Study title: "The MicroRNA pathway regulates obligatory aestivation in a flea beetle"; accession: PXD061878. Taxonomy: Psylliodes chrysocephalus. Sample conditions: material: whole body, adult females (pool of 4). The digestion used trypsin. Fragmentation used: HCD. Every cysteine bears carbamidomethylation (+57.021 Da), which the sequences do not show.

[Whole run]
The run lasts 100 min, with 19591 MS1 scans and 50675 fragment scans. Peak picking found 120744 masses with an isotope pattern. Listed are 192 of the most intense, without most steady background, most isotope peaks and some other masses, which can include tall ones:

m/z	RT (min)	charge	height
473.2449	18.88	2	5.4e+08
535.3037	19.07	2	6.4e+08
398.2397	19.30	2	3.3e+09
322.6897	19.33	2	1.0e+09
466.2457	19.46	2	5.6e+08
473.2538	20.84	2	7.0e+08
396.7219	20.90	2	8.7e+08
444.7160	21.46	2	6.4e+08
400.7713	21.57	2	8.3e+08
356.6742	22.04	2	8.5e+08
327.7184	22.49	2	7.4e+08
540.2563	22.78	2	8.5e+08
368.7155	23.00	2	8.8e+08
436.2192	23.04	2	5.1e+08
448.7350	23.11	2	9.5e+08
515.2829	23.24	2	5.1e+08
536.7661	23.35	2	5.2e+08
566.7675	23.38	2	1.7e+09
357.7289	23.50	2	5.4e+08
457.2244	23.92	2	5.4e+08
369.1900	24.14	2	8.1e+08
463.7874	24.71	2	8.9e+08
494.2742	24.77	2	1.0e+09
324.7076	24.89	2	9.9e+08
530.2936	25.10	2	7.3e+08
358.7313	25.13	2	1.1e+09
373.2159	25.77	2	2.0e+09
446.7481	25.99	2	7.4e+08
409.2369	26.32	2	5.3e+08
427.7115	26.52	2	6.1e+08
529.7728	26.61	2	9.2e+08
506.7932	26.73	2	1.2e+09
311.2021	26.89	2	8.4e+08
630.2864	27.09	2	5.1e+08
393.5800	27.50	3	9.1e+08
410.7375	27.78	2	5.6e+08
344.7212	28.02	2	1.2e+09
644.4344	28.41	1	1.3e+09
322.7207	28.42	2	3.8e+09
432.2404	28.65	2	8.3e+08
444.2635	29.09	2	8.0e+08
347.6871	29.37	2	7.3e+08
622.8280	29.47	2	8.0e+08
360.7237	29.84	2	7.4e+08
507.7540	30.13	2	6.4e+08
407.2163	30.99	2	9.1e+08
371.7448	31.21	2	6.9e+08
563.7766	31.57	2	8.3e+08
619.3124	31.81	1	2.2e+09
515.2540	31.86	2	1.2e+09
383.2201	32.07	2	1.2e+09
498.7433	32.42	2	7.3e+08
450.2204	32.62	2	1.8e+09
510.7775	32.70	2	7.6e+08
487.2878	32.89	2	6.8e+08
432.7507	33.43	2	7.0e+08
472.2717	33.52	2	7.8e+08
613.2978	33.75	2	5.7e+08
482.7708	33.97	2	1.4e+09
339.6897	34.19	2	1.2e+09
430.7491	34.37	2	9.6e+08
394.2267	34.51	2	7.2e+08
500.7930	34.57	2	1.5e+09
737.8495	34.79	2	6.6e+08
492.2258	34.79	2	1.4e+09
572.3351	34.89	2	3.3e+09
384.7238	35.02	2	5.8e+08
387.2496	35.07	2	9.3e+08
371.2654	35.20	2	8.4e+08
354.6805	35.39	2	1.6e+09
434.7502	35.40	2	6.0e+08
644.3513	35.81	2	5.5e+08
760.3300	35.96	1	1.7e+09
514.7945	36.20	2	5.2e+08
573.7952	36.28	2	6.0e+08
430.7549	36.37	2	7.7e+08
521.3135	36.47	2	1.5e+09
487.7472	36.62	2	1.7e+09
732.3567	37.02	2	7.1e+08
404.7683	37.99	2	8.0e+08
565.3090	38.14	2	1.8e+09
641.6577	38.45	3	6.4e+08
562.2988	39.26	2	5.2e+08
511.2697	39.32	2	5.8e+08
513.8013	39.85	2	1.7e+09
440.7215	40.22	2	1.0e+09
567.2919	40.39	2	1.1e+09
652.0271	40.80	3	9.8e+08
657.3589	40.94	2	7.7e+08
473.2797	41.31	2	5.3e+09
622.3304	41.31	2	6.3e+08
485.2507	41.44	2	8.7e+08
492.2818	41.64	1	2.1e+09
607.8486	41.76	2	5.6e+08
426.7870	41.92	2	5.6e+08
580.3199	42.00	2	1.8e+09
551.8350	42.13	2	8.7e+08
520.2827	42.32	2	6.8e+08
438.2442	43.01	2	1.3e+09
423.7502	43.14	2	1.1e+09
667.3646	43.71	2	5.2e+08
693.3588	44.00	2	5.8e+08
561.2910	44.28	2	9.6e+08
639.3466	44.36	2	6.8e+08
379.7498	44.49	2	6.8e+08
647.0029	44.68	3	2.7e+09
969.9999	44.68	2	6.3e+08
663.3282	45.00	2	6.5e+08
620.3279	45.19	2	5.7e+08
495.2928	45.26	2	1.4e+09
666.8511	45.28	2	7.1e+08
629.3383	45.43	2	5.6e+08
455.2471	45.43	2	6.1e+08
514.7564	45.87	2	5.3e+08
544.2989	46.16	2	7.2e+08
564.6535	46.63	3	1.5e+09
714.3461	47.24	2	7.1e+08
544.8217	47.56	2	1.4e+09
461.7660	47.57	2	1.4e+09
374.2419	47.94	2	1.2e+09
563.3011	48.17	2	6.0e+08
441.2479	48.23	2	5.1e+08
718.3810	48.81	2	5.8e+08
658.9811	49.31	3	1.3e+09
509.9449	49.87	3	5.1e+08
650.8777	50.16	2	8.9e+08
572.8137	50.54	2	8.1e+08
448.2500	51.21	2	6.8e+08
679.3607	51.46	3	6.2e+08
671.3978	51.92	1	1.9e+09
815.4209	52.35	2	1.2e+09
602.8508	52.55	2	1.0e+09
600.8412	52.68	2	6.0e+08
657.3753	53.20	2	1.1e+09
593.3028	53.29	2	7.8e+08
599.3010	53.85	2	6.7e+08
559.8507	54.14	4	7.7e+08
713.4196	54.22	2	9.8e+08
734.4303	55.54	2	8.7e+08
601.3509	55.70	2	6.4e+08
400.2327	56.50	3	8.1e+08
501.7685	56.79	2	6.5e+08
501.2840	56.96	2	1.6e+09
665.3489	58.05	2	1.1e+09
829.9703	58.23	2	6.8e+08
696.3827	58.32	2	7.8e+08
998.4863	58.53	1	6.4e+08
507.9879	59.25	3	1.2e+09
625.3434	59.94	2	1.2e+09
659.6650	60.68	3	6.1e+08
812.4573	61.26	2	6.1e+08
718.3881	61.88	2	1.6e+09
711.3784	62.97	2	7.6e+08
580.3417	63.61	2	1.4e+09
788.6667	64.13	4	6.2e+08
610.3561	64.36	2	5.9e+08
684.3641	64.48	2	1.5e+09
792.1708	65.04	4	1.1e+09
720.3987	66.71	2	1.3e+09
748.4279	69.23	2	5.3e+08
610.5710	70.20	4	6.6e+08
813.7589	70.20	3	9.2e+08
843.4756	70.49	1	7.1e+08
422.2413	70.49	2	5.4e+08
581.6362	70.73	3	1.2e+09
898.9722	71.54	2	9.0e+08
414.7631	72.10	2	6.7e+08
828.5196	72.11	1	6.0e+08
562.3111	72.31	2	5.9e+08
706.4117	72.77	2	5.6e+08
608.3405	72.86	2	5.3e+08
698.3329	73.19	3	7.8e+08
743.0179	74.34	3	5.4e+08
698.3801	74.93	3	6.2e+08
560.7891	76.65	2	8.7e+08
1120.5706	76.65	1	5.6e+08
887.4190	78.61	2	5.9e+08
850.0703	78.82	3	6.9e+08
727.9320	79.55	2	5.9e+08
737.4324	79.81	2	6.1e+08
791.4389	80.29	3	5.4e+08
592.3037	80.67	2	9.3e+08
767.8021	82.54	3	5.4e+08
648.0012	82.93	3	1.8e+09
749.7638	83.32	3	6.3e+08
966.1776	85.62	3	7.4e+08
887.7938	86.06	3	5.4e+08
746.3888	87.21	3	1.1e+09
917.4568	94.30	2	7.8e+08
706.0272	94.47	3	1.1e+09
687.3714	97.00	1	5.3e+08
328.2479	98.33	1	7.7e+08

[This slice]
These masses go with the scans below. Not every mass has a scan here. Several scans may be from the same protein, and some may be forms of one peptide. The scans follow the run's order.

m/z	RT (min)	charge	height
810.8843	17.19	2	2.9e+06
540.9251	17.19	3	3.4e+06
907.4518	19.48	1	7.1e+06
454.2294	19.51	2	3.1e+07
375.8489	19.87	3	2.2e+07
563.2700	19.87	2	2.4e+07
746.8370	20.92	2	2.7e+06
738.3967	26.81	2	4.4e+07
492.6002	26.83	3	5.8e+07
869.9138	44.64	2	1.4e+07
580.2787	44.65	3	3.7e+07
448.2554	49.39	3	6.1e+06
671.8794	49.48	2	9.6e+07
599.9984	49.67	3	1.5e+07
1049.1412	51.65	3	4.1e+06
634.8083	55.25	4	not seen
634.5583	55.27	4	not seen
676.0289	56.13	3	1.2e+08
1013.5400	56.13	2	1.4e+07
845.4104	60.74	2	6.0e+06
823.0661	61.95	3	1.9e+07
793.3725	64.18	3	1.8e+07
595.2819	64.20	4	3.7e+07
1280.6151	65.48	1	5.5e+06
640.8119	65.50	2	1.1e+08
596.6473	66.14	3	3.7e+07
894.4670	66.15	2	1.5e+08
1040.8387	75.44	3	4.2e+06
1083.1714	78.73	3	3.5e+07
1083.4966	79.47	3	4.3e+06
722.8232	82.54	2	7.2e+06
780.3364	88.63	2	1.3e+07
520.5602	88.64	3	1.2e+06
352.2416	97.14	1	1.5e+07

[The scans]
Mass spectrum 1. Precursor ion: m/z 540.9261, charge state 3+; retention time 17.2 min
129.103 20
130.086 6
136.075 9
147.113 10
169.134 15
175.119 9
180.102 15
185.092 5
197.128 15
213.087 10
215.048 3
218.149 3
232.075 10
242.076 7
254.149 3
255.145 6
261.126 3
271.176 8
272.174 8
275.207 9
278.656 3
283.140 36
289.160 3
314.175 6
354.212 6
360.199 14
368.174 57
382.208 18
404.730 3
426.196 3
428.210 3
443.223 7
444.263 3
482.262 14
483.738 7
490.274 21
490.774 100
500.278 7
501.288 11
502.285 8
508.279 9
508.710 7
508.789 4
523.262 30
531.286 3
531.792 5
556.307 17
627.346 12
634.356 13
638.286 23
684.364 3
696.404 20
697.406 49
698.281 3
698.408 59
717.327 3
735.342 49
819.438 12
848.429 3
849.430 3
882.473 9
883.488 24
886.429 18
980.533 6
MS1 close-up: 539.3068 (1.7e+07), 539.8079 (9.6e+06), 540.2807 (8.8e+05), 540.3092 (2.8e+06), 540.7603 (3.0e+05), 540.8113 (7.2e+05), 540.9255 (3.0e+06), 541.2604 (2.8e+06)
Top candidate: KADQLAGSDPDYANR, probability 99%
Source protein: Catalase (PSYICH_LOCUS2330, A0A9P0CCJ7)
Labelled peaks:
  368.174 y6^2
  735.342 y6
  523.262 y4
  638.286 y5
  886.429 b9
  556.307 b5
  360.199 y3
  627.346 b6
  175.119 y1
  136.075 immonium Y
  443.223 b4
  314.175 b6^2
  684.364 b7
  278.656 b5^2
  289.160 y2
  717.327 y6-H2O
  428.210 int ADQL
  426.196 b4-NH3

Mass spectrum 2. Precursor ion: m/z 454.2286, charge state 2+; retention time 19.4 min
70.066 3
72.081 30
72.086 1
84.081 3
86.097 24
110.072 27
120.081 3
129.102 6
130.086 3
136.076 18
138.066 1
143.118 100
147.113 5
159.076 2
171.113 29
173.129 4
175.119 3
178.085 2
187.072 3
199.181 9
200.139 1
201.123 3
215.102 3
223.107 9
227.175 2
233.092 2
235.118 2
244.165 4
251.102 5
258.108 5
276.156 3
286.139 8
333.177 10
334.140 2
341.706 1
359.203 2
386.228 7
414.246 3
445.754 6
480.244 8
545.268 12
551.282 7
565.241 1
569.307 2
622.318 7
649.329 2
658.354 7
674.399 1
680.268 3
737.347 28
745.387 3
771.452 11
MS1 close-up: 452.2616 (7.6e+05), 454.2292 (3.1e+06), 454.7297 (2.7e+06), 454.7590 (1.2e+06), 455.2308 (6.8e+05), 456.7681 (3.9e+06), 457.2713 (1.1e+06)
Top candidate: AVDAAFGEK, probability 99%
Source protein: Catalase (PSYICH_LOCUS2330, A0A9P0CCJ7)
Labelled peaks:
  143.118 a2
  72.081 immonium V
  171.113 b2
  737.347 y7
  333.177 y3
  286.139 b3
  480.244 y4
  622.318 y6
  551.282 y5
  129.102 y1-H2O
  258.108 int DAA
  147.113 y1
  120.081 immonium F
  215.102 int VD
  130.086 y1-NH3
  276.156 y2
  84.081 immonium K-NH3
  187.072 int DA
  334.140 int FGE
  159.076 int DA-CO

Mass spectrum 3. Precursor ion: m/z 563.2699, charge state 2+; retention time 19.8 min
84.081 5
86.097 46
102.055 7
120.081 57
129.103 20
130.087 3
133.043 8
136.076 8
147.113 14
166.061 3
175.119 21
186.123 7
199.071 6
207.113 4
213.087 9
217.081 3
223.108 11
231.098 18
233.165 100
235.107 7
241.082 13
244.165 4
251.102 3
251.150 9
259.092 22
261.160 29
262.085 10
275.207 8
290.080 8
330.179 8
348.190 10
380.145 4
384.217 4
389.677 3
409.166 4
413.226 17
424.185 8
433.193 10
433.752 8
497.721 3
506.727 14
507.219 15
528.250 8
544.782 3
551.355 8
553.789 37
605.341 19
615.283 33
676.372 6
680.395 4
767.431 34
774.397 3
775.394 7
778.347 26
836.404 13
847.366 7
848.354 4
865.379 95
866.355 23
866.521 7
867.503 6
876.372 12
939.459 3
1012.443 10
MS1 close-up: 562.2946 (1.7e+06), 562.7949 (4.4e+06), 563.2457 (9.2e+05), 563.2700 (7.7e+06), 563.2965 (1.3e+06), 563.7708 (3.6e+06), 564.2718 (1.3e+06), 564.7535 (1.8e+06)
Top candidate: LFSYSDTHR, probability 99%
Source protein: Catalase (PSYICH_LOCUS2330, A0A9P0CCJ7)
Labelled peaks:
  233.165 a2
  865.379 y7
  120.081 immonium F
  86.097 immonium L/I
  615.283 y5
  261.160 b2
  778.347 y6
  175.119 y1
  413.226 y3
  506.727 y8^2
  223.108 int SY-CO
  1012.443 y8
  348.190 b3
  433.193 y7^2
  528.250 y4
  136.076 immonium Y
  330.179 b3-H2O
  424.185 y7-H2O^2
  847.366 y7-H2O
  235.107 int FS
  199.071 int DT-H2O
  207.113 int FS-CO
  848.354 y7-NH3
  251.102 int SY
  389.677 y6^2
  217.081 int DT
  497.721 y8-H2O^2

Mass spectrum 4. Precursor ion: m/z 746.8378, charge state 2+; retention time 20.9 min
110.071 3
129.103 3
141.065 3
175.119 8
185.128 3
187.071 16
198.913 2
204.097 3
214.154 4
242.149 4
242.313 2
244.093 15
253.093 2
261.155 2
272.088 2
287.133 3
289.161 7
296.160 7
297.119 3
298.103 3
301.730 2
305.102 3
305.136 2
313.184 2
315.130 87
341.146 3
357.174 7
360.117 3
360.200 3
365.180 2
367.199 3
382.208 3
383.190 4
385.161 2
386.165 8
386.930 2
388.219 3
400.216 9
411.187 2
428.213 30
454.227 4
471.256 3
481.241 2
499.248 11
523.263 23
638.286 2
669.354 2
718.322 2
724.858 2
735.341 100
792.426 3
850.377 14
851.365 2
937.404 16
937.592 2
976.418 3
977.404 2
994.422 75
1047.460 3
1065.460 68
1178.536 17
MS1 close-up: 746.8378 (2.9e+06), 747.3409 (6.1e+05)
Compared with scan 1, the neutral mass is about 128.10 Da lighter. The peaks in common include scan 1's y1, y2, y3, y4, y5 and y6. Shifted by that mass: that scan's b4 to 315.130 (b3 here), b5 to 428.213 (b4 here), b6 to 499.248 (b5 here).
Top candidate: ADQLAGSDPDYANR, probability 99%
Source protein: Catalase (PSYICH_LOCUS2330, A0A9P0CCJ7)
Labelled peaks:
  735.341 y6
  315.130 b3
  994.422 y9
  1065.460 y10
  428.213 b4
  523.263 y4
  1178.536 y11
  937.404 y8
  187.071 b2
  244.093 int DQ
  850.377 y7
  499.248 b5
  400.216 a4
  175.119 y1
  289.161 y2
  357.174 int DQL
  214.154 int QL-CO
  242.149 int QL
  297.119 b3-H2O
  471.256 a5
  976.418 y9-H2O
  287.133 a3
  298.103 b3-NH3
  1047.460 y10-H2O
  360.200 y3
  185.128 int LA
  481.241 b5-H2O
  977.404 y9-NH3
  718.322 y6-NH3
  638.286 y5
  411.187 b4-NH3

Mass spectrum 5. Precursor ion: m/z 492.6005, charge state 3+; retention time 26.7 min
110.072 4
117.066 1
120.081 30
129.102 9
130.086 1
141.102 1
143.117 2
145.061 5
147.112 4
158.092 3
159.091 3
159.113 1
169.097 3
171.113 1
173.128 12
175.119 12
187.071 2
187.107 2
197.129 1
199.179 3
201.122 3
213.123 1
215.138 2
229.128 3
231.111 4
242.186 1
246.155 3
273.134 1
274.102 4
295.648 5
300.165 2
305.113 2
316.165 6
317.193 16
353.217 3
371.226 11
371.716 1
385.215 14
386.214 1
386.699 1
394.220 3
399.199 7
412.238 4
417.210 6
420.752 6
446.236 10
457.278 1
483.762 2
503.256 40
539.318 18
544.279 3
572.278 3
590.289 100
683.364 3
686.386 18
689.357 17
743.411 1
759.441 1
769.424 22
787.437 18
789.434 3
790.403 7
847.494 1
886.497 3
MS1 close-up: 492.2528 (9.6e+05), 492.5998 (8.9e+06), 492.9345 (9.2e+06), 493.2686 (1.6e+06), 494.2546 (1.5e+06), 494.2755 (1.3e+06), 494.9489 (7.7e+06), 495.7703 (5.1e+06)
Top candidate: KLEPAFTVSGEAAR, probability 99%
Source protein: Catalase (PSYICH_LOCUS2330, A0A9P0CCJ7)
Labelled peaks:
  590.289 y6
  503.256 y5
  120.081 immonium F
  769.424 b7-H2O
  539.318 b5
  787.437 b7
  686.386 b6
  689.357 y7
  317.193 y3
  385.215 b7-H2O^2
  173.128 int TV-CO
  175.119 y1
  371.226 b3
  446.236 y4
  790.403 y8
  316.165 int PAF
  417.210 int PAFT
  145.061 int SG
  295.648 y6^2
  274.102 int SGE
  886.497 b8
  246.155 y2
  169.097 int PA
  201.122 int TV
  158.092 y1-NH3
  394.220 b7^2
  353.217 b3-H2O
  572.278 y6-H2O
  544.279 y11-H2O^2
  229.128 y2-NH3
  187.107 int VS
  187.071 int GE
  300.165 y3-NH3
  759.441 a7
  117.066 int SG-CO
  386.699 y8-H2O^2
  159.113 int VS-CO
  242.186 b2
  141.102 int PA-CO

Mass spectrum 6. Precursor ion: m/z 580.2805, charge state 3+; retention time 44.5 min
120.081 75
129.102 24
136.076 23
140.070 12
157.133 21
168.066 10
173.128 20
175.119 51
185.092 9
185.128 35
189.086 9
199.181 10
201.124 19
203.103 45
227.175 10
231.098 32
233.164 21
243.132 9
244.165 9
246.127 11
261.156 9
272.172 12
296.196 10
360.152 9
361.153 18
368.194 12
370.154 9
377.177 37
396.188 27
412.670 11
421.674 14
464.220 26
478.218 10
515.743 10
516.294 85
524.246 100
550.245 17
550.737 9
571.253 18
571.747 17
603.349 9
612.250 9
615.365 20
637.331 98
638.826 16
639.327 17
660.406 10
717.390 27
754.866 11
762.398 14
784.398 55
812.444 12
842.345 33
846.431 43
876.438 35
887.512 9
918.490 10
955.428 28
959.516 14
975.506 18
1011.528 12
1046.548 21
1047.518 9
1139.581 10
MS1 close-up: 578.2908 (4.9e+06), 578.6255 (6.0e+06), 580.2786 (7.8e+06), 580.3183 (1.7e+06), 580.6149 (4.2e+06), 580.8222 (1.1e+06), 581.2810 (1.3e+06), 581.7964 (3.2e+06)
Top candidate: TETMHQNLFLFSDR, probability 99%
Source protein: Catalase (PSYICH_LOCUS2330, A0A9P0CCJ7)
Labelled peaks:
  524.246 y4
  637.331 y5
  120.081 immonium F
  784.398 y6
  175.119 y1
  203.103 a2
  377.177 y3
  842.345 b7
  231.098 b2
  955.428 b8
  639.327 y10^2 iso1
  638.826 y10^2
  421.674 b7^2
  1011.528 y8
  412.670 b7-H2O^2
  754.866 y12^2
  478.218 b8^2
  1139.581 y9
  360.152 y3-NH3
  370.154 int TMH

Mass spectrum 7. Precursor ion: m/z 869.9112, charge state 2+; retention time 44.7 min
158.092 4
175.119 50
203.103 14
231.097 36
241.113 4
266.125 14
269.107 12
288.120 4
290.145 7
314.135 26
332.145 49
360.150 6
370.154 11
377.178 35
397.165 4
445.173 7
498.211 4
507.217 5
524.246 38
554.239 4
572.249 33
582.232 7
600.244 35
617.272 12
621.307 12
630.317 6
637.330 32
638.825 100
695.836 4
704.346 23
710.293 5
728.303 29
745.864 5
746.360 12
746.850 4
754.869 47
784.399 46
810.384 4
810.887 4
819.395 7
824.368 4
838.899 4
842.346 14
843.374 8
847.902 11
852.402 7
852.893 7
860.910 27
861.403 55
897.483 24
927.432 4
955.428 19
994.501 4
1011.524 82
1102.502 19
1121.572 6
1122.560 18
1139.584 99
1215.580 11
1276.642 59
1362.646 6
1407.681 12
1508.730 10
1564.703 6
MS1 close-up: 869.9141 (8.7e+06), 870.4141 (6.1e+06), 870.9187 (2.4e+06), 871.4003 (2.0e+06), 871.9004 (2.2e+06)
The same neutral mass as scan 6, at another charge and at about the same time. The peaks in common include scan 6's y3, y4, y5, y6, y8, y9, y10^2 and y12^2.
Top candidate: TETMHQNLFLFSDR, probability 99%
Source protein: Catalase (PSYICH_LOCUS2330, A0A9P0CCJ7)
Labelled peaks:
  638.825 y10^2
  1139.584 y9
  1011.524 y8
  1276.642 y10
  861.403 parent-NH3^2
  175.119 y1
  332.145 b3
  754.869 y12^2
  784.399 y6
  524.246 y4
  231.097 b2
  600.244 b5
  377.178 y3
  572.249 a5
  637.330 y5
  728.303 b6
  860.910 parent-H2O^2
  314.135 b3-H2O
  897.483 y7
  704.346 y11^2
  955.428 b8
  1102.502 b9
  1122.560 y9-NH3
  203.103 a2
  266.125 int HQ
  842.346 b7
  746.360 y12-NH3^2
  1407.681 y11
  269.107 int MH
  1215.580 b10
  370.154 int TMH
  1508.730 y12
  582.232 b5-H2O
  290.145 y2
  445.173 b4-H2O
  819.395 y13^2
  1362.646 b11
  1564.703 b13
  630.317 y10-NH3^2
  1121.572 y9-H2O
  360.150 y3-NH3
  745.864 y12-H2O^2
  710.293 b6-H2O
  507.217 y4-NH3
  241.113 int MH-CO
  695.836 y11-NH3^2
  810.887 y13-H2O^2 iso1
  927.432 a8
  498.211 int TMHQ
  810.384 y13-H2O^2
  397.165 int MHQ
  994.501 y8-NH3
  158.092 y1-NH3

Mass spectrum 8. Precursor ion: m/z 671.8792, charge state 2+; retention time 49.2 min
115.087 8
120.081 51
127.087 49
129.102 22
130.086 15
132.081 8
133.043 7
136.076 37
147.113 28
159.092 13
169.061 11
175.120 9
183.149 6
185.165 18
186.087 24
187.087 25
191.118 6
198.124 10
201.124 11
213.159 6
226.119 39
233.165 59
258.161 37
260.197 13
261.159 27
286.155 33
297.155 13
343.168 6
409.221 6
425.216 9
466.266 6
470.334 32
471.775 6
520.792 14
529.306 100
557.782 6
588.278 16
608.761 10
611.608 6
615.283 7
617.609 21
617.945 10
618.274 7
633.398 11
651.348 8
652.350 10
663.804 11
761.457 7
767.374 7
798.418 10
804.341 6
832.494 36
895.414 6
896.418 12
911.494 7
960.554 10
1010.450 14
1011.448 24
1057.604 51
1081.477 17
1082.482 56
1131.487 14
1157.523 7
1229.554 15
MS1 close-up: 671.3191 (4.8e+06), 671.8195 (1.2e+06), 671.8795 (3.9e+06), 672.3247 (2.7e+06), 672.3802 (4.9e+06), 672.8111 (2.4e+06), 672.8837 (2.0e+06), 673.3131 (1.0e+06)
Top candidate: VWPQAQYPLIK, probability 99%
Source protein: Catalase (PSYICH_LOCUS2330, A0A9P0CCJ7)
Labelled peaks:
  529.306 y9^2
  1057.604 y9
  258.161 a2
  136.076 immonium Y
  832.494 y7
  286.155 b2
  470.334 y4
  147.113 y1
  129.102 y1-H2O
  588.278 int PQAQY
  130.086 y1-NH3
  520.792 y9-NH3^2
  297.155 int PQA
  159.092 immonium W
  260.197 y2
  633.398 y5
  960.554 y8
  425.216 int PQAQ
  761.457 y6
Likely co-fragmented peptide: IFADEDLEFSR/2 at m/z 671.32, with y1 175.120, b2 261.159, y3 409.221, y5 651.348, y7 895.414, y8 1010.450, y9 1081.477

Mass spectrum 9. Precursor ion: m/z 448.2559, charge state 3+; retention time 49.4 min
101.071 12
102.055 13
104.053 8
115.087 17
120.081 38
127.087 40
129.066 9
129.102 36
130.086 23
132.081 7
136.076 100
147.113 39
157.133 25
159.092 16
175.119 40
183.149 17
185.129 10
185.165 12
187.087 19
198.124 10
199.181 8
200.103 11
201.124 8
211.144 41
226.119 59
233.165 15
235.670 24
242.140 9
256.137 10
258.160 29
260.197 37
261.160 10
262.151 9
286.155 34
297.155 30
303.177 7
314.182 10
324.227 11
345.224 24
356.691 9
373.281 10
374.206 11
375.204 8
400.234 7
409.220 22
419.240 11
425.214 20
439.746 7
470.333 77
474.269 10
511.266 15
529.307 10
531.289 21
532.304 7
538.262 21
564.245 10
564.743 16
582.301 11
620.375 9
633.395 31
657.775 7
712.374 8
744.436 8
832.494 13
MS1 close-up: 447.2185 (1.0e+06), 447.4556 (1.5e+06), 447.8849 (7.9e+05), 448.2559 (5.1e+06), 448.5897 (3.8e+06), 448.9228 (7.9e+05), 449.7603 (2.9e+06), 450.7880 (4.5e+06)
The same neutral mass as scan 8, at another charge and at about the same time. The peaks in common include that scan's b2, y1, y2, y4, y5, y7 and y9^2.
Top candidate: VWPQAQYPLIK, probability 99%
Source protein: Catalase (PSYICH_LOCUS2330, A0A9P0CCJ7)
Labelled peaks:
  136.076 immonium Y
  470.333 y4
  147.113 y1
  260.197 y2
  129.102 y1-H2O
  286.155 b2
  633.395 y5
  297.155 int PQA
  258.160 a2
  235.670 y4^2
  130.086 y1-NH3
  425.214 int PQAQ
  159.092 immonium W
  511.266 b4
  832.494 y7
  101.071 immonium Q
  374.206 int YPL
  582.301 b5
  324.227 int PLI
  529.307 y9^2
  373.281 y3
  744.436 y6-NH3

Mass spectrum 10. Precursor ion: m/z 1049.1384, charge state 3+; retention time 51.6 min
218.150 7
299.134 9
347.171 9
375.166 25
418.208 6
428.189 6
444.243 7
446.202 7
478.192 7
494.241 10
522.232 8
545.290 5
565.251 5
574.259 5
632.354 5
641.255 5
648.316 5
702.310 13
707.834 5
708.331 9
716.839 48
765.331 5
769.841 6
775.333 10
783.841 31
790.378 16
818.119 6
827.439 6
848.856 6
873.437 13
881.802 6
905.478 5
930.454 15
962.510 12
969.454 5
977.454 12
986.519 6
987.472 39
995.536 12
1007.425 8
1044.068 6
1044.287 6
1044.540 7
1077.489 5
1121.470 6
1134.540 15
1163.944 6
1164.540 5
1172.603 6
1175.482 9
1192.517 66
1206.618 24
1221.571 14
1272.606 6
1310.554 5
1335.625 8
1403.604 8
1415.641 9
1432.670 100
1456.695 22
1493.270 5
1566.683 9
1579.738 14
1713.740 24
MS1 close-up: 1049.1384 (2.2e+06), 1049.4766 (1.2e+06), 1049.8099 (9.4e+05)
Top candidate: DGPMNIHNQGGAPNYFPNSFGGPQSDEVAK, probability 99%
Source protein: Catalase (PSYICH_LOCUS2330, A0A9P0CCJ7)
Labelled peaks:
  1432.670 y14
  1192.517 b12
  716.839 y14^2
  987.472 y10
  783.841 b15^2
  375.166 int PNY
  1713.740 b16
  790.378 y15^2
  1134.540 y11
  930.454 y9
  1221.571 y12
  1579.738 y15
  702.310 b14^2
  873.437 y8
  977.454 y18^2
  494.241 y10^2
  775.333 b15-NH3^2
  708.331 y14-NH3^2
  1415.641 y14-NH3
  1175.482 b12-NH3
  299.134 int PNS
  1566.683 b15
  1007.425 b9
  1335.625 y13
  1403.604 b14
  522.232 int PNYF
  218.150 y2
  446.202 int APNY
  1121.470 b11
  848.856 b16-NH3^2
  765.331 b7
  648.316 y6
  969.454 y10-H2O
  707.834 y14-H2O^2

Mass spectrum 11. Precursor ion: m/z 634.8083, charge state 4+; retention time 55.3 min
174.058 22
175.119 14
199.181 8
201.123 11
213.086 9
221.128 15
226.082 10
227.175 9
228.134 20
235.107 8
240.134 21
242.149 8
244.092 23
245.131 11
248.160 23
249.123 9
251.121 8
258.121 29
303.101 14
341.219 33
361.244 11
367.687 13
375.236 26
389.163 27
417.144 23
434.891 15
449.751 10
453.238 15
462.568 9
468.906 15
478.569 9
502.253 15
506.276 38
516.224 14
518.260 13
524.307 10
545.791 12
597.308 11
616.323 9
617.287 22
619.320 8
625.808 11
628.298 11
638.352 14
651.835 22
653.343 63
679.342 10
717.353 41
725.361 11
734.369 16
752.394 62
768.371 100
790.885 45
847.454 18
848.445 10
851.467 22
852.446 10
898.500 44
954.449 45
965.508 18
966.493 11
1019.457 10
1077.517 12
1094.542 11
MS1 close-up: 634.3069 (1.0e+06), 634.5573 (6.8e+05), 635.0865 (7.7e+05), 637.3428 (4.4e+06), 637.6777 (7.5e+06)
Top candidate: RNPQTHLKDPDMFWDFMSLR isolated at M+2, probability 99%
Source protein: Catalase (PSYICH_LOCUS2330, A0A9P0CCJ7)
Labelled peaks:
  768.371 y6
  653.343 y5
  790.885 b13^2
  954.449 y7
  717.353 b12^2
  506.276 y4
  375.236 y3
  651.835 b11^2
  847.454 b7
  734.369 b6
  434.891 b11^3
  175.119 y1
  367.687 b6^2
  545.791 b9^2
  201.123 int SL
  245.131 y4-NH3^2
  597.308 b5
  478.569 b12^3
  213.086 int DP

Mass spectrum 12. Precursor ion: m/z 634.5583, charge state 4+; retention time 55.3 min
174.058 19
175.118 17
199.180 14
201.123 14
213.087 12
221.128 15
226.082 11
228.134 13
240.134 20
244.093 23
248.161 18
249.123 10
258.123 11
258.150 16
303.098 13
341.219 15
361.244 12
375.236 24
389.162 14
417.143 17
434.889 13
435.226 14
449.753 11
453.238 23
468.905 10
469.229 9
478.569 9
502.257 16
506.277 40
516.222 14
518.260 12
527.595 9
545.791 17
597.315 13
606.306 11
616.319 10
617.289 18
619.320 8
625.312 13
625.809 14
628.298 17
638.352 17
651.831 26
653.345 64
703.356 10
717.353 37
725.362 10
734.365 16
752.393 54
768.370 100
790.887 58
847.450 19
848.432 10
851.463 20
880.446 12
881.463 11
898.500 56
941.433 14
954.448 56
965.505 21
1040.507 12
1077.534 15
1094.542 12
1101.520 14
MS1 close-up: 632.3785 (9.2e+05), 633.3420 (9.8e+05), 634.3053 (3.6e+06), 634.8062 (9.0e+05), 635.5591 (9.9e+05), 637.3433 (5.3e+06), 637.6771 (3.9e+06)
Top candidate: RNPQTHLKDPDMFWDFMSLR isolated at M+1, probability 99%
Source protein: Catalase (PSYICH_LOCUS2330, A0A9P0CCJ7)
Labelled peaks:
  768.370 y6
  653.345 y5
  790.887 b13^2
  954.448 y7
  506.277 y4
  717.353 b12^2
  651.831 b11^2
  375.236 y3
  847.450 b7
  545.791 b9^2
  175.118 y1
  734.365 b6
  201.123 int SL
  435.226 b11^3 iso1
  1101.520 y8
  941.433 b15^2
  434.889 b11^3
  597.315 b5
  213.087 int DP
  527.595 b13^3
  478.569 b12^3

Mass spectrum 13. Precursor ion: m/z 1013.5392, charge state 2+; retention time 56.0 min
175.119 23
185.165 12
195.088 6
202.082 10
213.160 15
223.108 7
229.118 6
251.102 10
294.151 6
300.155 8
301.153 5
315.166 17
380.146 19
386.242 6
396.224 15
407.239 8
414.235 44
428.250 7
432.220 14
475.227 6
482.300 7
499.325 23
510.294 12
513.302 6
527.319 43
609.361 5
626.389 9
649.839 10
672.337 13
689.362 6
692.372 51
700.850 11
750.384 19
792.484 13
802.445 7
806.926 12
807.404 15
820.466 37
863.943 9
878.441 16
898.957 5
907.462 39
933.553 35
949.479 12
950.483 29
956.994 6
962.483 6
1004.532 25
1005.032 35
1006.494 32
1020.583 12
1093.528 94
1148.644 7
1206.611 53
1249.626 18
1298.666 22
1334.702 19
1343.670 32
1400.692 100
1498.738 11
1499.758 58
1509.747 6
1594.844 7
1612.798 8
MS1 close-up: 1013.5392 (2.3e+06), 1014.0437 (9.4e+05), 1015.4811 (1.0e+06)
Top candidate: LVSNIVGHLSGAADFIQER, probability 99%
Source protein: Catalase (PSYICH_LOCUS2330, A0A9P0CCJ7)
Labelled peaks:
  1400.692 y13
  1093.528 y10
  1499.758 y14
  1206.611 y11
  692.372 y5
  414.235 b4
  527.319 b5
  907.462 y17^2
  820.466 b8
  1005.032 parent-NH3^2
  933.553 b9
  1343.670 y12
  1006.494 y9
  1004.532 parent-H2O^2
  175.119 y1
  499.325 a5
  750.384 y14^2
  1334.702 b14
  315.166 int SNI
  878.441 y7
  807.404 y6
  213.160 b2
  396.224 b4-H2O
  432.220 y3
  672.337 y12^2
  510.294 b5-NH3
  1020.583 b10
  806.926 y15^2
  185.165 a2
  949.479 y8
  700.850 y13^2
  202.082 int SN
  863.943 y16^2
  626.389 b6
  407.239 int IVGH
  1148.644 b12
  956.994 y18^2
  386.242 a4
  195.088 int GH
  301.153 int VSN
  609.361 b6-NH3
  898.957 y17-NH3^2

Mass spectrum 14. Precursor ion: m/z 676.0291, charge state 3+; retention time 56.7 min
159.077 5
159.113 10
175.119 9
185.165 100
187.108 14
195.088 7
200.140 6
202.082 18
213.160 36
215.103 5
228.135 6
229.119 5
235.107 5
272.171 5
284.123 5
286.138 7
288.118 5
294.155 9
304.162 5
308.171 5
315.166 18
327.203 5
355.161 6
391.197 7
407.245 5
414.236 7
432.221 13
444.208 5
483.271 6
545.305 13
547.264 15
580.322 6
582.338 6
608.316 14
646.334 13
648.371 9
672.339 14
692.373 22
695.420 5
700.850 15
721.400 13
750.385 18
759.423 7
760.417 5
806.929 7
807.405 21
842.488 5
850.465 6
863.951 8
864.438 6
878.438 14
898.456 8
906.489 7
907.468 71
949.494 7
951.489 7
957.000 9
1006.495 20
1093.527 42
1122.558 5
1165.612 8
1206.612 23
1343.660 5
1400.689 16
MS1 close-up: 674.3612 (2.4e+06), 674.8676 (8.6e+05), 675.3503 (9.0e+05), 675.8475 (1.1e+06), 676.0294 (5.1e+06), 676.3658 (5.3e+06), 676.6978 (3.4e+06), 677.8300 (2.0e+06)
The same neutral mass as scan 13, in a different charge state. Shared peaks include scan 13's y12^2, y13, y13^2, y14^2, y15^2, y16^2, y17^2 and y18^2.
Top candidate: LVSNIVGHLSGAADFIQER, probability 99%
Source protein: Catalase (PSYICH_LOCUS2330, A0A9P0CCJ7)
Labelled peaks:
  185.165 a2
  907.468 y17^2
  1093.527 y10
  213.160 b2
  1206.612 y11
  692.373 y5
  807.405 y6
  1006.495 y9
  750.385 y14^2
  202.082 int SN
  315.166 int SNI
  1400.689 y13
  547.264 y10^2
  700.850 y13^2
  187.108 int VS
  672.339 y12^2
  878.438 y7
  545.305 y4
  432.221 y3
  159.113 int VS-CO
  175.119 y1
  957.000 y18^2
  294.155 int VGH
  863.951 y16^2
  898.456 y17-H2O^2
  806.929 y15^2
  414.236 b4
  195.088 int GH
  228.135 int NI
  200.140 int NI-CO
  1343.660 y12
  327.203 int NIV
  308.171 int GHL
  304.162 y2

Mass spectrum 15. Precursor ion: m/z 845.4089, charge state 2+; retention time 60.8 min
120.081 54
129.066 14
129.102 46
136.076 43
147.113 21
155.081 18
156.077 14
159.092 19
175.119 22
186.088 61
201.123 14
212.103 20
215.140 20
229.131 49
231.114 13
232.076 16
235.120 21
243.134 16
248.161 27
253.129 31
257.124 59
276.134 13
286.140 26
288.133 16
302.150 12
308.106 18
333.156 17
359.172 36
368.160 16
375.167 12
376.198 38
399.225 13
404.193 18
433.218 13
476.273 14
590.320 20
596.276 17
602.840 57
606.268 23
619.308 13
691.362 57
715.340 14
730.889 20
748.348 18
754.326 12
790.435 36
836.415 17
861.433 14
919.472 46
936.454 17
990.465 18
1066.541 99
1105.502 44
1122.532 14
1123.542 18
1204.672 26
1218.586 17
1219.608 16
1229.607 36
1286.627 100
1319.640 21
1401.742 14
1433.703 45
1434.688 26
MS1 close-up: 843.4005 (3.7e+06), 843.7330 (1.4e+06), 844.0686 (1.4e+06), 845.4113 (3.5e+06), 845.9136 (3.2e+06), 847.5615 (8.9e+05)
Top candidate: GAGAFGYFEVTNDITK, probability 99%
Source protein: Catalase (PSYICH_LOCUS2330, A0A9P0CCJ7)
Labelled peaks:
  1286.627 y11
  1066.541 y9
  186.088 b3
  257.124 b4
  691.362 y6
  120.081 immonium F
  229.131 a4
  129.102 y1-H2O
  919.472 y8
  1433.703 y12
  136.076 immonium Y
  376.198 a5
  790.435 y7
  1229.607 y10
  248.161 y2
  606.268 b7-H2O
  147.113 y1
  590.320 y5
  215.140 int IT
  404.193 b5
  333.156 int GAFG
  368.160 int FGY
  129.066 b2
  201.123 int VT
  476.273 y4
  276.134 int GAF

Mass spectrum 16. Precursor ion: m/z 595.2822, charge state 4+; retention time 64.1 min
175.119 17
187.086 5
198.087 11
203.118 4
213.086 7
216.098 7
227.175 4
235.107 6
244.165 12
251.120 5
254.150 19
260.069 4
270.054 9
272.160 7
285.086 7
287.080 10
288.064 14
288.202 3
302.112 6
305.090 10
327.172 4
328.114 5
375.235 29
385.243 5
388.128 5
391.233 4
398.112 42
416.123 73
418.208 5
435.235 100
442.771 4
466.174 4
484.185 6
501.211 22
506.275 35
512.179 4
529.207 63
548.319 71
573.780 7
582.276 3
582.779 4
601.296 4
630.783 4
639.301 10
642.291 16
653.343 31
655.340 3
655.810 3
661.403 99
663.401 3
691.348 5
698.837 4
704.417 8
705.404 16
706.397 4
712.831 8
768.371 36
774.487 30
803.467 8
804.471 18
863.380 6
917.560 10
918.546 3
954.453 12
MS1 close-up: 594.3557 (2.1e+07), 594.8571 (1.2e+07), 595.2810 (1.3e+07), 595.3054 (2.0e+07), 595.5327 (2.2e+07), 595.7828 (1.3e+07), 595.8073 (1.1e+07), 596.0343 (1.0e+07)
Top candidate: NPQTHLKDPDMFWDFMSLR, probability 99%
Source protein: Catalase (PSYICH_LOCUS2330, A0A9P0CCJ7)
Labelled peaks:
  768.371 y6
  506.275 y4
  653.343 y5
  375.235 y3
  175.119 y1
  705.404 int PQTHLK
  954.453 y7
  639.301 b11^2
  712.831 b12^2
  573.780 b10^2
  863.380 b14^2
  691.348 b6
  328.114 int DPD
  327.172 y5^2
  630.783 b11-NH3^2
  288.202 y2

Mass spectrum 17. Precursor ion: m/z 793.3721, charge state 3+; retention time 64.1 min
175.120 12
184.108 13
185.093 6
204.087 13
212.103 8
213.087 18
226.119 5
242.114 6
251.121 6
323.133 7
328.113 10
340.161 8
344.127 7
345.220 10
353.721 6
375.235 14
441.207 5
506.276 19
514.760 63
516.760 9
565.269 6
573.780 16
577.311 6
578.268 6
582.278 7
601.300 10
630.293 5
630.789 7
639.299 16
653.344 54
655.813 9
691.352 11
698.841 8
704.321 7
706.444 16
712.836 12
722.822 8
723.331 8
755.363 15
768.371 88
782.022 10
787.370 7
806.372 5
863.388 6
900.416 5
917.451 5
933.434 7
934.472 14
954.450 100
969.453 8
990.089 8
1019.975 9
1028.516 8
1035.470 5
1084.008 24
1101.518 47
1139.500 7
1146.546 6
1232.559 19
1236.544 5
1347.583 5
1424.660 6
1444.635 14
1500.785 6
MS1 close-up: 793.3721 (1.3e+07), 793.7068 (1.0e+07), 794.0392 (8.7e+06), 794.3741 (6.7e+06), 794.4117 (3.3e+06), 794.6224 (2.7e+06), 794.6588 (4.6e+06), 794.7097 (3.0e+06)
The same neutral mass as scan 16, in a different charge state and at about the same time. Shared peaks include that scan's b12^2, b14^2, y1, y3, y4, y5, y6 and y7.
Top candidate: NPQTHLKDPDMFWDFMSLR, probability 99%
Source protein: Catalase (PSYICH_LOCUS2330, A0A9P0CCJ7)
Labelled peaks:
  954.450 y7
  768.371 y6
  653.344 y5
  1101.518 y8
  1084.008 y17^2
  1232.559 y9
  506.276 y4
  213.087 int DP
  573.780 b10^2
  639.299 b11^2
  755.363 y18^3
  1444.635 y11
  375.235 y3
  934.472 b8
  184.108 a2
  175.120 y1
  712.836 b12^2
  691.352 b6
  328.113 int DPD
  1019.975 y16^2
  969.453 y15^2
  212.103 b2
  722.822 y11^2
  340.161 b3
  344.127 int PDM
  323.133 b3-NH3
  630.789 b11-NH3^2
  787.370 parent-H2O^3
  704.321 b12-NH3^2
  577.311 int PQTHL
  565.269 b10-NH3^2
  1424.660 b12
  1146.546 b10
  863.388 b14^2
  185.093 int DP-CO
  578.268 b5
  226.119 int PQ
  441.207 b4
  630.293 b11-H2O^2
  917.451 b8-NH3
  1347.583 y10

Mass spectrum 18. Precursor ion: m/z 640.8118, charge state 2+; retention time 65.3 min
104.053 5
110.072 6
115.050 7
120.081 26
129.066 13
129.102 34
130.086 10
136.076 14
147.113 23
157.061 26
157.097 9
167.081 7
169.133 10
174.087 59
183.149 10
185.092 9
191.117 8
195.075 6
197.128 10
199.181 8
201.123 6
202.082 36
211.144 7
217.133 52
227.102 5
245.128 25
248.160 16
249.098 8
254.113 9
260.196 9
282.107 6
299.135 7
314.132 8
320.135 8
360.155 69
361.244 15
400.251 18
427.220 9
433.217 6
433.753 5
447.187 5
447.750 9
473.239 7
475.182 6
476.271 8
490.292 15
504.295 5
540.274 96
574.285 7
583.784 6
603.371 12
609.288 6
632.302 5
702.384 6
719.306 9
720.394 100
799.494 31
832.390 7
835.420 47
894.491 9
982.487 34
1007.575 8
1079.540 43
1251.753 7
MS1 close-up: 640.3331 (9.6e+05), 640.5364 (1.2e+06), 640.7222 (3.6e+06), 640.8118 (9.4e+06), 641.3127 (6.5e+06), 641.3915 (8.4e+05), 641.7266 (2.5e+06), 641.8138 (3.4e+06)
Top candidate: NSPFDPFDLTK, probability 99%
Source protein: Catalase (PSYICH_LOCUS2330, A0A9P0CCJ7)
Labelled peaks:
  720.394 y6
  540.274 y9^2
  360.155 int PFD
  174.087 a2
  217.133 int PF-CO
  835.420 y7
  1079.540 y9
  202.082 b2
  982.487 y8
  129.102 y1-H2O
  120.081 immonium F
  245.128 int PF
  147.113 y1
  248.160 y2
  361.244 y3
  130.086 y1-NH3
  719.306 int PFDPFD
  185.092 int SP
  157.097 int SP-CO
  476.271 y4
  473.239 int PFDL
  299.135 b3
  167.081 int SP-H2O
  574.285 int PFDLT
  282.107 b3-NH3
  702.384 y6-H2O
  583.784 y10^2
  475.182 int DPFD
  632.302 parent-NH3^2
  447.187 int SPFD

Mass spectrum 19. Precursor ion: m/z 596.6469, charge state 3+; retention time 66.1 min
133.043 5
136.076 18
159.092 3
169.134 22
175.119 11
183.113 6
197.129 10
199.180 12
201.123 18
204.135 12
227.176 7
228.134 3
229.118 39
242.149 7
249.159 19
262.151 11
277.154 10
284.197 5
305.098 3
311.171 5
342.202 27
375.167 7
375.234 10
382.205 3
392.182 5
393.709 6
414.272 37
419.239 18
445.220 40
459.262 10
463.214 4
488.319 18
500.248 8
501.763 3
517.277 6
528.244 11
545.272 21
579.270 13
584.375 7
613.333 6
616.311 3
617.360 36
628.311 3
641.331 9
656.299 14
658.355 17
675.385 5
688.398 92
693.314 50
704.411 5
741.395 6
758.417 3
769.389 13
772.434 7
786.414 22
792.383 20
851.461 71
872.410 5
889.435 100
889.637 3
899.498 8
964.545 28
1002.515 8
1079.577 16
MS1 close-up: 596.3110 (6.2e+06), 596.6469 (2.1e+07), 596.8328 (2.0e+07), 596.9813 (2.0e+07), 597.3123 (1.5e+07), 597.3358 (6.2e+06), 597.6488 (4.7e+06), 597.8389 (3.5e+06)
Top candidate: LGPNYLQLPVNCPFR, probability 99%
Source protein: Catalase (PSYICH_LOCUS2330, A0A9P0CCJ7)
Labelled peaks:
  889.435 y7
  693.314 y5
  445.220 y7^2
  786.414 b7
  545.272 b5
  792.383 y6
  136.076 immonium Y
  419.239 y3
  658.355 b6
  769.389 b7-NH3
  579.270 y4
  528.244 b5-NH3
  175.119 y1
  641.331 b6-NH3
  899.498 b8
  1002.515 y8
  375.167 int PNY
  517.277 a5
  311.171 int PVN
  133.043 immonium C(cam)
  872.410 y7-NH3
  758.417 a7
  501.763 y8^2
  616.311 int PNYLQ
  382.205 b4
Likely co-fragmented peptide: LDLYAELLSR/2 at m/z 596.83, with b2 229.118, y2 262.151, b3 342.202, y3 375.234, y4 488.319, y5 617.360, y6 688.398, y7 851.461, y8 964.545, y9 1079.577

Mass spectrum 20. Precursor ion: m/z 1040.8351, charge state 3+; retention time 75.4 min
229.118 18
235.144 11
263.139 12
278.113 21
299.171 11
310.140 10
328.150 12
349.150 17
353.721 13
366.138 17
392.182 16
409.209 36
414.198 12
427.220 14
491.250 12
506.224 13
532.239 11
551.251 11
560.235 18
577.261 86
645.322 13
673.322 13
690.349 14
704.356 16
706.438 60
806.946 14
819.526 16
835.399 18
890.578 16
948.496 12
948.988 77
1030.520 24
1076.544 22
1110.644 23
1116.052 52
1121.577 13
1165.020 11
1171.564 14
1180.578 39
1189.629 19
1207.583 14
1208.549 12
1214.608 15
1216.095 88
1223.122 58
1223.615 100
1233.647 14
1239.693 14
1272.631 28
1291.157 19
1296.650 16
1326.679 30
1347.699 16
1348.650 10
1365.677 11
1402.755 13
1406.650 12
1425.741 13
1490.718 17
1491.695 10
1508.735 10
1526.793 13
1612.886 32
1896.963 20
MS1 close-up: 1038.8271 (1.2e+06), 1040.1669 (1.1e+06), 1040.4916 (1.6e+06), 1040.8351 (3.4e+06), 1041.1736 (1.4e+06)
Top candidate: DLYNAIAEGNYPSWTVHIQIMTEQQAK, probability 90%
Source protein: Catalase (PSYICH_LOCUS2330, A0A9P0CCJ7)
Labelled peaks:
  1216.095 y21^2
  577.261 b5
  948.988 y16^2
  1116.052 y19^2
  1180.578 y20^2
  1326.679 y11
  1272.631 y22^2
  1030.520 y17^2
  1076.544 y9
  278.113 int YN
  1896.963 y16
  1189.629 y10
  229.118 b2
  560.235 b5-NH3
  835.399 y7
  349.150 int YNA
  704.356 y6
  392.182 b3
  1171.564 y20-H2O^2
  1207.583 y21-NH3^2
  690.349 b6
  506.224 b4
  1425.741 y12
  1526.793 y13
  673.322 b6-NH3
  948.496 y8
  299.171 int NAI

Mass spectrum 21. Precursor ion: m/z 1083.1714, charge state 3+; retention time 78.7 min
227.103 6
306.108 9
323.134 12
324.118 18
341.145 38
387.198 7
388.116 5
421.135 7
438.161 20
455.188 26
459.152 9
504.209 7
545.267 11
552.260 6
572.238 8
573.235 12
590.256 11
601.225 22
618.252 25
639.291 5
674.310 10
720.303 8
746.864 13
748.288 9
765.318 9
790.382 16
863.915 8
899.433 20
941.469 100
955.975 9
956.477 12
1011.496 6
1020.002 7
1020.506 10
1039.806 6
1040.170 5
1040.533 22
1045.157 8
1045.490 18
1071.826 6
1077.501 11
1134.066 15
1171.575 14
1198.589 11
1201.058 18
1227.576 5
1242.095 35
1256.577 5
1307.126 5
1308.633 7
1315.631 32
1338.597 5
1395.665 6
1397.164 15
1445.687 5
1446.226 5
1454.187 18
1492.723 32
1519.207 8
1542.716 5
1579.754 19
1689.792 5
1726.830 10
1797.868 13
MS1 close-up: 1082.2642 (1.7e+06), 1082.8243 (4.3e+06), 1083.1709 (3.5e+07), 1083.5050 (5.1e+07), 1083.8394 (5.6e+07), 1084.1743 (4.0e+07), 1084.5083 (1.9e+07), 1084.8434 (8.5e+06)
Top candidate: NPENYFSEVEQIAFSPSHMVPGIEASPDR, probability 99%
Source protein: Catalase (PSYICH_LOCUS2330, A0A9P0CCJ7)
Labelled peaks:
  941.469 y9
  341.145 b3
  1242.095 y23^2
  1492.723 y14
  1315.631 y24^2
  455.188 b4
  618.252 b5
  1040.533 y10
  601.225 b5-NH3
  438.161 b4-NH3
  899.433 y17^2
  1579.754 y15
  324.118 b3-NH3
  1454.187 y26^2
  1045.490 y28^3 iso1
  790.382 y15^2
  1134.066 y21^2
  1397.164 y25^2
  1171.575 y11
  746.864 y14^2
  1797.868 y17
  956.477 y18^2 iso1
  323.134 b3-H2O
  545.267 y5
  1077.501 parent-NH3^3
  1198.589 y22^2
  590.256 a5
  1020.506 y19^2 iso1
  674.310 y6
  1726.830 y16
  955.975 y18^2
  748.288 b6-NH3
  765.318 b6
  863.915 y16^2
  1045.157 y28^3
  387.198 y3
  504.209 int PENY
  1308.633 y12
  1020.002 y19^2
  552.260 int PSHMV
  1011.496 y19-NH3^2
  1395.665 y13
  227.103 int PE
  1307.126 y24-NH3^2

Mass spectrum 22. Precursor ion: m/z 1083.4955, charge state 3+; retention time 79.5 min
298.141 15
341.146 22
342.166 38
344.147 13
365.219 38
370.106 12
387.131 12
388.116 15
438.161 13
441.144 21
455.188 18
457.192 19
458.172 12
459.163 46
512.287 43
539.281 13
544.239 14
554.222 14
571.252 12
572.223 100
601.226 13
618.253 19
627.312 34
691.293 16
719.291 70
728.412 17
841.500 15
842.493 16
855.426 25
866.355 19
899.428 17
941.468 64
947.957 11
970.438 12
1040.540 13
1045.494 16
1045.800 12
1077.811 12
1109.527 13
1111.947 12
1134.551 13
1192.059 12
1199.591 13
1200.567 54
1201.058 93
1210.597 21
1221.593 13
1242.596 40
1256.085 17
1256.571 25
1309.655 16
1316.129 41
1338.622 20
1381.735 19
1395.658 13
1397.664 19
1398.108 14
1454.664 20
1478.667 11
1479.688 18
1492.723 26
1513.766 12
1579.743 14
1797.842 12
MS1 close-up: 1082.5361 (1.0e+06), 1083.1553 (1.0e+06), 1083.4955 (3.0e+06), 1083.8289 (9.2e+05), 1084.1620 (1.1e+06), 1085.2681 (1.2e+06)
Against scan 21, this peptide measures about 0.97 Da heavier. The peaks in common include that scan's b5, y9, y10, y13, y14, y15, y17 and y17^2. Moved by the same mass, divided by the ion's charge: that scan's y21^2 to 1134.551, y23^2 to 1242.596, y24^2 to 1316.129, y25^2 to 1397.664, y26^2 to 1454.664.
Top candidate: NPENYFSEVEQ[Deamidated]IAFSPSHMVPGIEASPDR, probability 85%
Source protein: Catalase (PSYICH_LOCUS2330, A0A9P0CCJ7)
Labelled peaks:
  941.468 y9
  1316.129 y24^2
  1242.596 y23^2
  1492.723 y14
  341.146 b3
  1454.664 y26^2
  618.253 b5
  1397.664 y25^2
  455.188 b4
  899.428 y17^2
  554.222 int ENYF
  1579.743 y15
  601.226 b5-NH3
  1040.540 y10
  1134.551 y21^2
  1395.658 y13
  438.161 b4-NH3
  1077.811 parent-NH3^3
  1797.842 y17

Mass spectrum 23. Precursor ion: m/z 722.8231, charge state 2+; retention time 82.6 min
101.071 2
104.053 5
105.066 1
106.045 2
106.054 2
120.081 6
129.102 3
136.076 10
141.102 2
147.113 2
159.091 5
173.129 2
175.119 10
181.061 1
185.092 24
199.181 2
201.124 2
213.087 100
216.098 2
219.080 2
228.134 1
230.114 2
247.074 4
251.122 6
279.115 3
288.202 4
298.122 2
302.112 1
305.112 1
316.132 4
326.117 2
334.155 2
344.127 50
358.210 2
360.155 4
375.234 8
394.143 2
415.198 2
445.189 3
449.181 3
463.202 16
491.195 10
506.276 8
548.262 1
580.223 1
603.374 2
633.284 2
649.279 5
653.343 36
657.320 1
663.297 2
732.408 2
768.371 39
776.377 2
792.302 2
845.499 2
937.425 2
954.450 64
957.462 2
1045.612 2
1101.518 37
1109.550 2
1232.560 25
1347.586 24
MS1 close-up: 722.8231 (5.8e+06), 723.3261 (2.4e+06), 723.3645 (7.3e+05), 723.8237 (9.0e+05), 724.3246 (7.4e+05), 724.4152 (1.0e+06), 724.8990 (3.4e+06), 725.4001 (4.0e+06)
Relative to scan 17, this peptide measures about 933.46 Da lighter. The peaks in common include that scan's y3, y4, y5, y6, y7, y8, y9 and y10. Shifted by that mass: scan 17's b10 to 213.087 (b2 here), b12 to 491.195 (b4 here).
Top candidate: PDMFWDFMSLR, probability 99%
Source protein: Catalase (PSYICH_LOCUS2330, A0A9P0CCJ7)
Labelled peaks:
  213.087 b2
  954.450 y7
  344.127 b3
  768.371 y6
  1101.518 y8
  653.343 y5
  1232.560 y9
  1347.586 y10
  185.092 a2
  463.202 a4
  491.195 b4
  175.119 y1
  375.234 y3
  506.276 y4
  120.081 immonium F
  251.122 int MF-CO
  104.053 immonium M
  159.091 immonium W
  316.132 a3
  247.074 int DM
  288.202 y2
  449.181 int FWD
  279.115 int MF
  792.302 b6
  326.117 b3-H2O
  201.124 int SL
  394.143 int DMF
  219.080 int MS
  173.129 int SL-CO
  358.210 y3-NH3
  334.155 int FW
  937.425 y7-NH3
  302.112 int WD
  580.223 int DMFW

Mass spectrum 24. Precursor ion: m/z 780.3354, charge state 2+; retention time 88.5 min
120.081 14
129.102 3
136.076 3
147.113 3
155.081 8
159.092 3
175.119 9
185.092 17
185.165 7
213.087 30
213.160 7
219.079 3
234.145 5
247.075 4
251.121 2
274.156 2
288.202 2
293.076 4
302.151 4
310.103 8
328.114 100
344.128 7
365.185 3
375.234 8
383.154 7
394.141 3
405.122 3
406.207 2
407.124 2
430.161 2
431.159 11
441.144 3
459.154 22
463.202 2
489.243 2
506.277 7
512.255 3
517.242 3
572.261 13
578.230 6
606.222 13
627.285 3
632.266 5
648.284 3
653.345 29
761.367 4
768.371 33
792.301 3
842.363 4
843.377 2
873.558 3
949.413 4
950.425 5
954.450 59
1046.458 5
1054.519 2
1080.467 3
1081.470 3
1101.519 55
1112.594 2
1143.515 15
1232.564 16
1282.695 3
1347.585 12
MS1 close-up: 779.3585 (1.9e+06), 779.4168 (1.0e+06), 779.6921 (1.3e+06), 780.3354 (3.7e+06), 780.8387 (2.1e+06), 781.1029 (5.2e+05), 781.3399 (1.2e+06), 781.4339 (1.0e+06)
Compared with scan 23, this peptide measures about 115.02 Da heavier. The peaks in common include that scan's y3, y4, y5, y6, y7, y8, y9 and y10. Moved by the same mass: that scan's b2 to 328.114 (b3 here), b3 to 459.154 (b4 here), b4 to 606.222 (b5 here).
Top candidate: DPDMFWDFMSLR, probability 99%
Source protein: Catalase (PSYICH_LOCUS2330, A0A9P0CCJ7)
Labelled peaks:
  328.114 b3
  954.450 y7
  1101.519 y8
  768.371 y6
  213.087 b2
  653.345 y5
  459.154 b4
  185.092 a2
  1232.564 y9
  120.081 immonium F
  606.222 b5
  1347.585 y10
  431.159 a4
  175.119 y1
  375.234 y3
  310.103 b3-H2O
  506.277 y4
  344.128 int PDM
  578.230 a5
  247.075 int DM
  792.301 b6
  219.079 int MS
  159.092 immonium W
  441.144 b4-H2O
  394.141 int DMF
  288.202 y2

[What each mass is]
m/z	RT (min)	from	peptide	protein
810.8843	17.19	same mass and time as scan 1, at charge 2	KADQLAGSDPDYANR	Catalase (A0A9P0CCJ7)
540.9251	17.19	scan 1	KADQLAGSDPDYANR	Catalase (A0A9P0CCJ7)
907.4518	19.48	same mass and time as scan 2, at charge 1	AVDAAFGEK	Catalase (A0A9P0CCJ7)
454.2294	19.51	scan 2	AVDAAFGEK	Catalase (A0A9P0CCJ7)
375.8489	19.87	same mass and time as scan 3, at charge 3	LFSYSDTHR	Catalase (A0A9P0CCJ7)
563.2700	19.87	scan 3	LFSYSDTHR	Catalase (A0A9P0CCJ7)
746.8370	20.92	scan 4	ADQLAGSDPDYANR	Catalase (A0A9P0CCJ7)
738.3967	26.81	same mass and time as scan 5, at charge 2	KLEPAFTVSGEAAR	Catalase (A0A9P0CCJ7)
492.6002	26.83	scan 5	KLEPAFTVSGEAAR	Catalase (A0A9P0CCJ7)
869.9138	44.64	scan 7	TETMHQNLFLFSDR	Catalase (A0A9P0CCJ7)
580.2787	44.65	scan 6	TETMHQNLFLFSDR	Catalase (A0A9P0CCJ7)
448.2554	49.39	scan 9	VWPQAQYPLIK	Catalase (A0A9P0CCJ7)
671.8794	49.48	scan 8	VWPQAQYPLIK	Catalase (A0A9P0CCJ7)
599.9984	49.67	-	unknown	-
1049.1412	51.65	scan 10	DGPMNIHNQGGAPNYFPNSFGGPQSDEVAK	Catalase (A0A9P0CCJ7)
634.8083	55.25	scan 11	RNPQTHLKDPDMFWDFMSLR isolated at M+2	Catalase (A0A9P0CCJ7)
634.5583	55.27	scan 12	RNPQTHLKDPDMFWDFMSLR isolated at M+1	Catalase (A0A9P0CCJ7)
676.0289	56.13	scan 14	LVSNIVGHLSGAADFIQER	Catalase (A0A9P0CCJ7)
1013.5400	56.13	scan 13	LVSNIVGHLSGAADFIQER	Catalase (A0A9P0CCJ7)
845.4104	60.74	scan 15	GAGAFGYFEVTNDITK	Catalase (A0A9P0CCJ7)
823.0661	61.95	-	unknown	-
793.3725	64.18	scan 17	NPQTHLKDPDMFWDFMSLR	Catalase (A0A9P0CCJ7)
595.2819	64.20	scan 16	NPQTHLKDPDMFWDFMSLR	Catalase (A0A9P0CCJ7)
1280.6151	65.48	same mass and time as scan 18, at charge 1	NSPFDPFDLTK	Catalase (A0A9P0CCJ7)
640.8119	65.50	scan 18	NSPFDPFDLTK	Catalase (A0A9P0CCJ7)
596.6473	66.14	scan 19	LGPNYLQLPVNCPFR	Catalase (A0A9P0CCJ7)
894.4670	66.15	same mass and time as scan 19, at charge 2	LGPNYLQLPVNCPFR	Catalase (A0A9P0CCJ7)
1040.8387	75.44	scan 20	DLYNAIAEGNYPSWTVHIQIMTEQQAK	Catalase (A0A9P0CCJ7)
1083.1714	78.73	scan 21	NPENYFSEVEQIAFSPSHMVPGIEASPDR	Catalase (A0A9P0CCJ7)
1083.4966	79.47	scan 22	NPENYFSEVEQ[Deamidated]IAFSPSHMVPGIEASPDR	Catalase (A0A9P0CCJ7)
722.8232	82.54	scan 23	PDMFWDFMSLR	Catalase (A0A9P0CCJ7)
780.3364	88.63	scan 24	DPDMFWDFMSLR	Catalase (A0A9P0CCJ7)
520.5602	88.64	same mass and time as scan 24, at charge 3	DPDMFWDFMSLR	Catalase (A0A9P0CCJ7)
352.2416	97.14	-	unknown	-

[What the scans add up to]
- Scans 1, 2, 3, 4, 5, 6, 7, 8, 9, 10, 11, 12, 13, 14, 15, 16, 17, 18, 19, 20, 21, 22, 23 and 24: 18 peptides of Catalase (PSYICH_LOCUS2330, A0A9P0CCJ7). These scans cover residues 75-90, 167-200, 246-309, 318-346, 352-360, 363-377, 384-427, 455-473 and 480-488 of its 503 residues.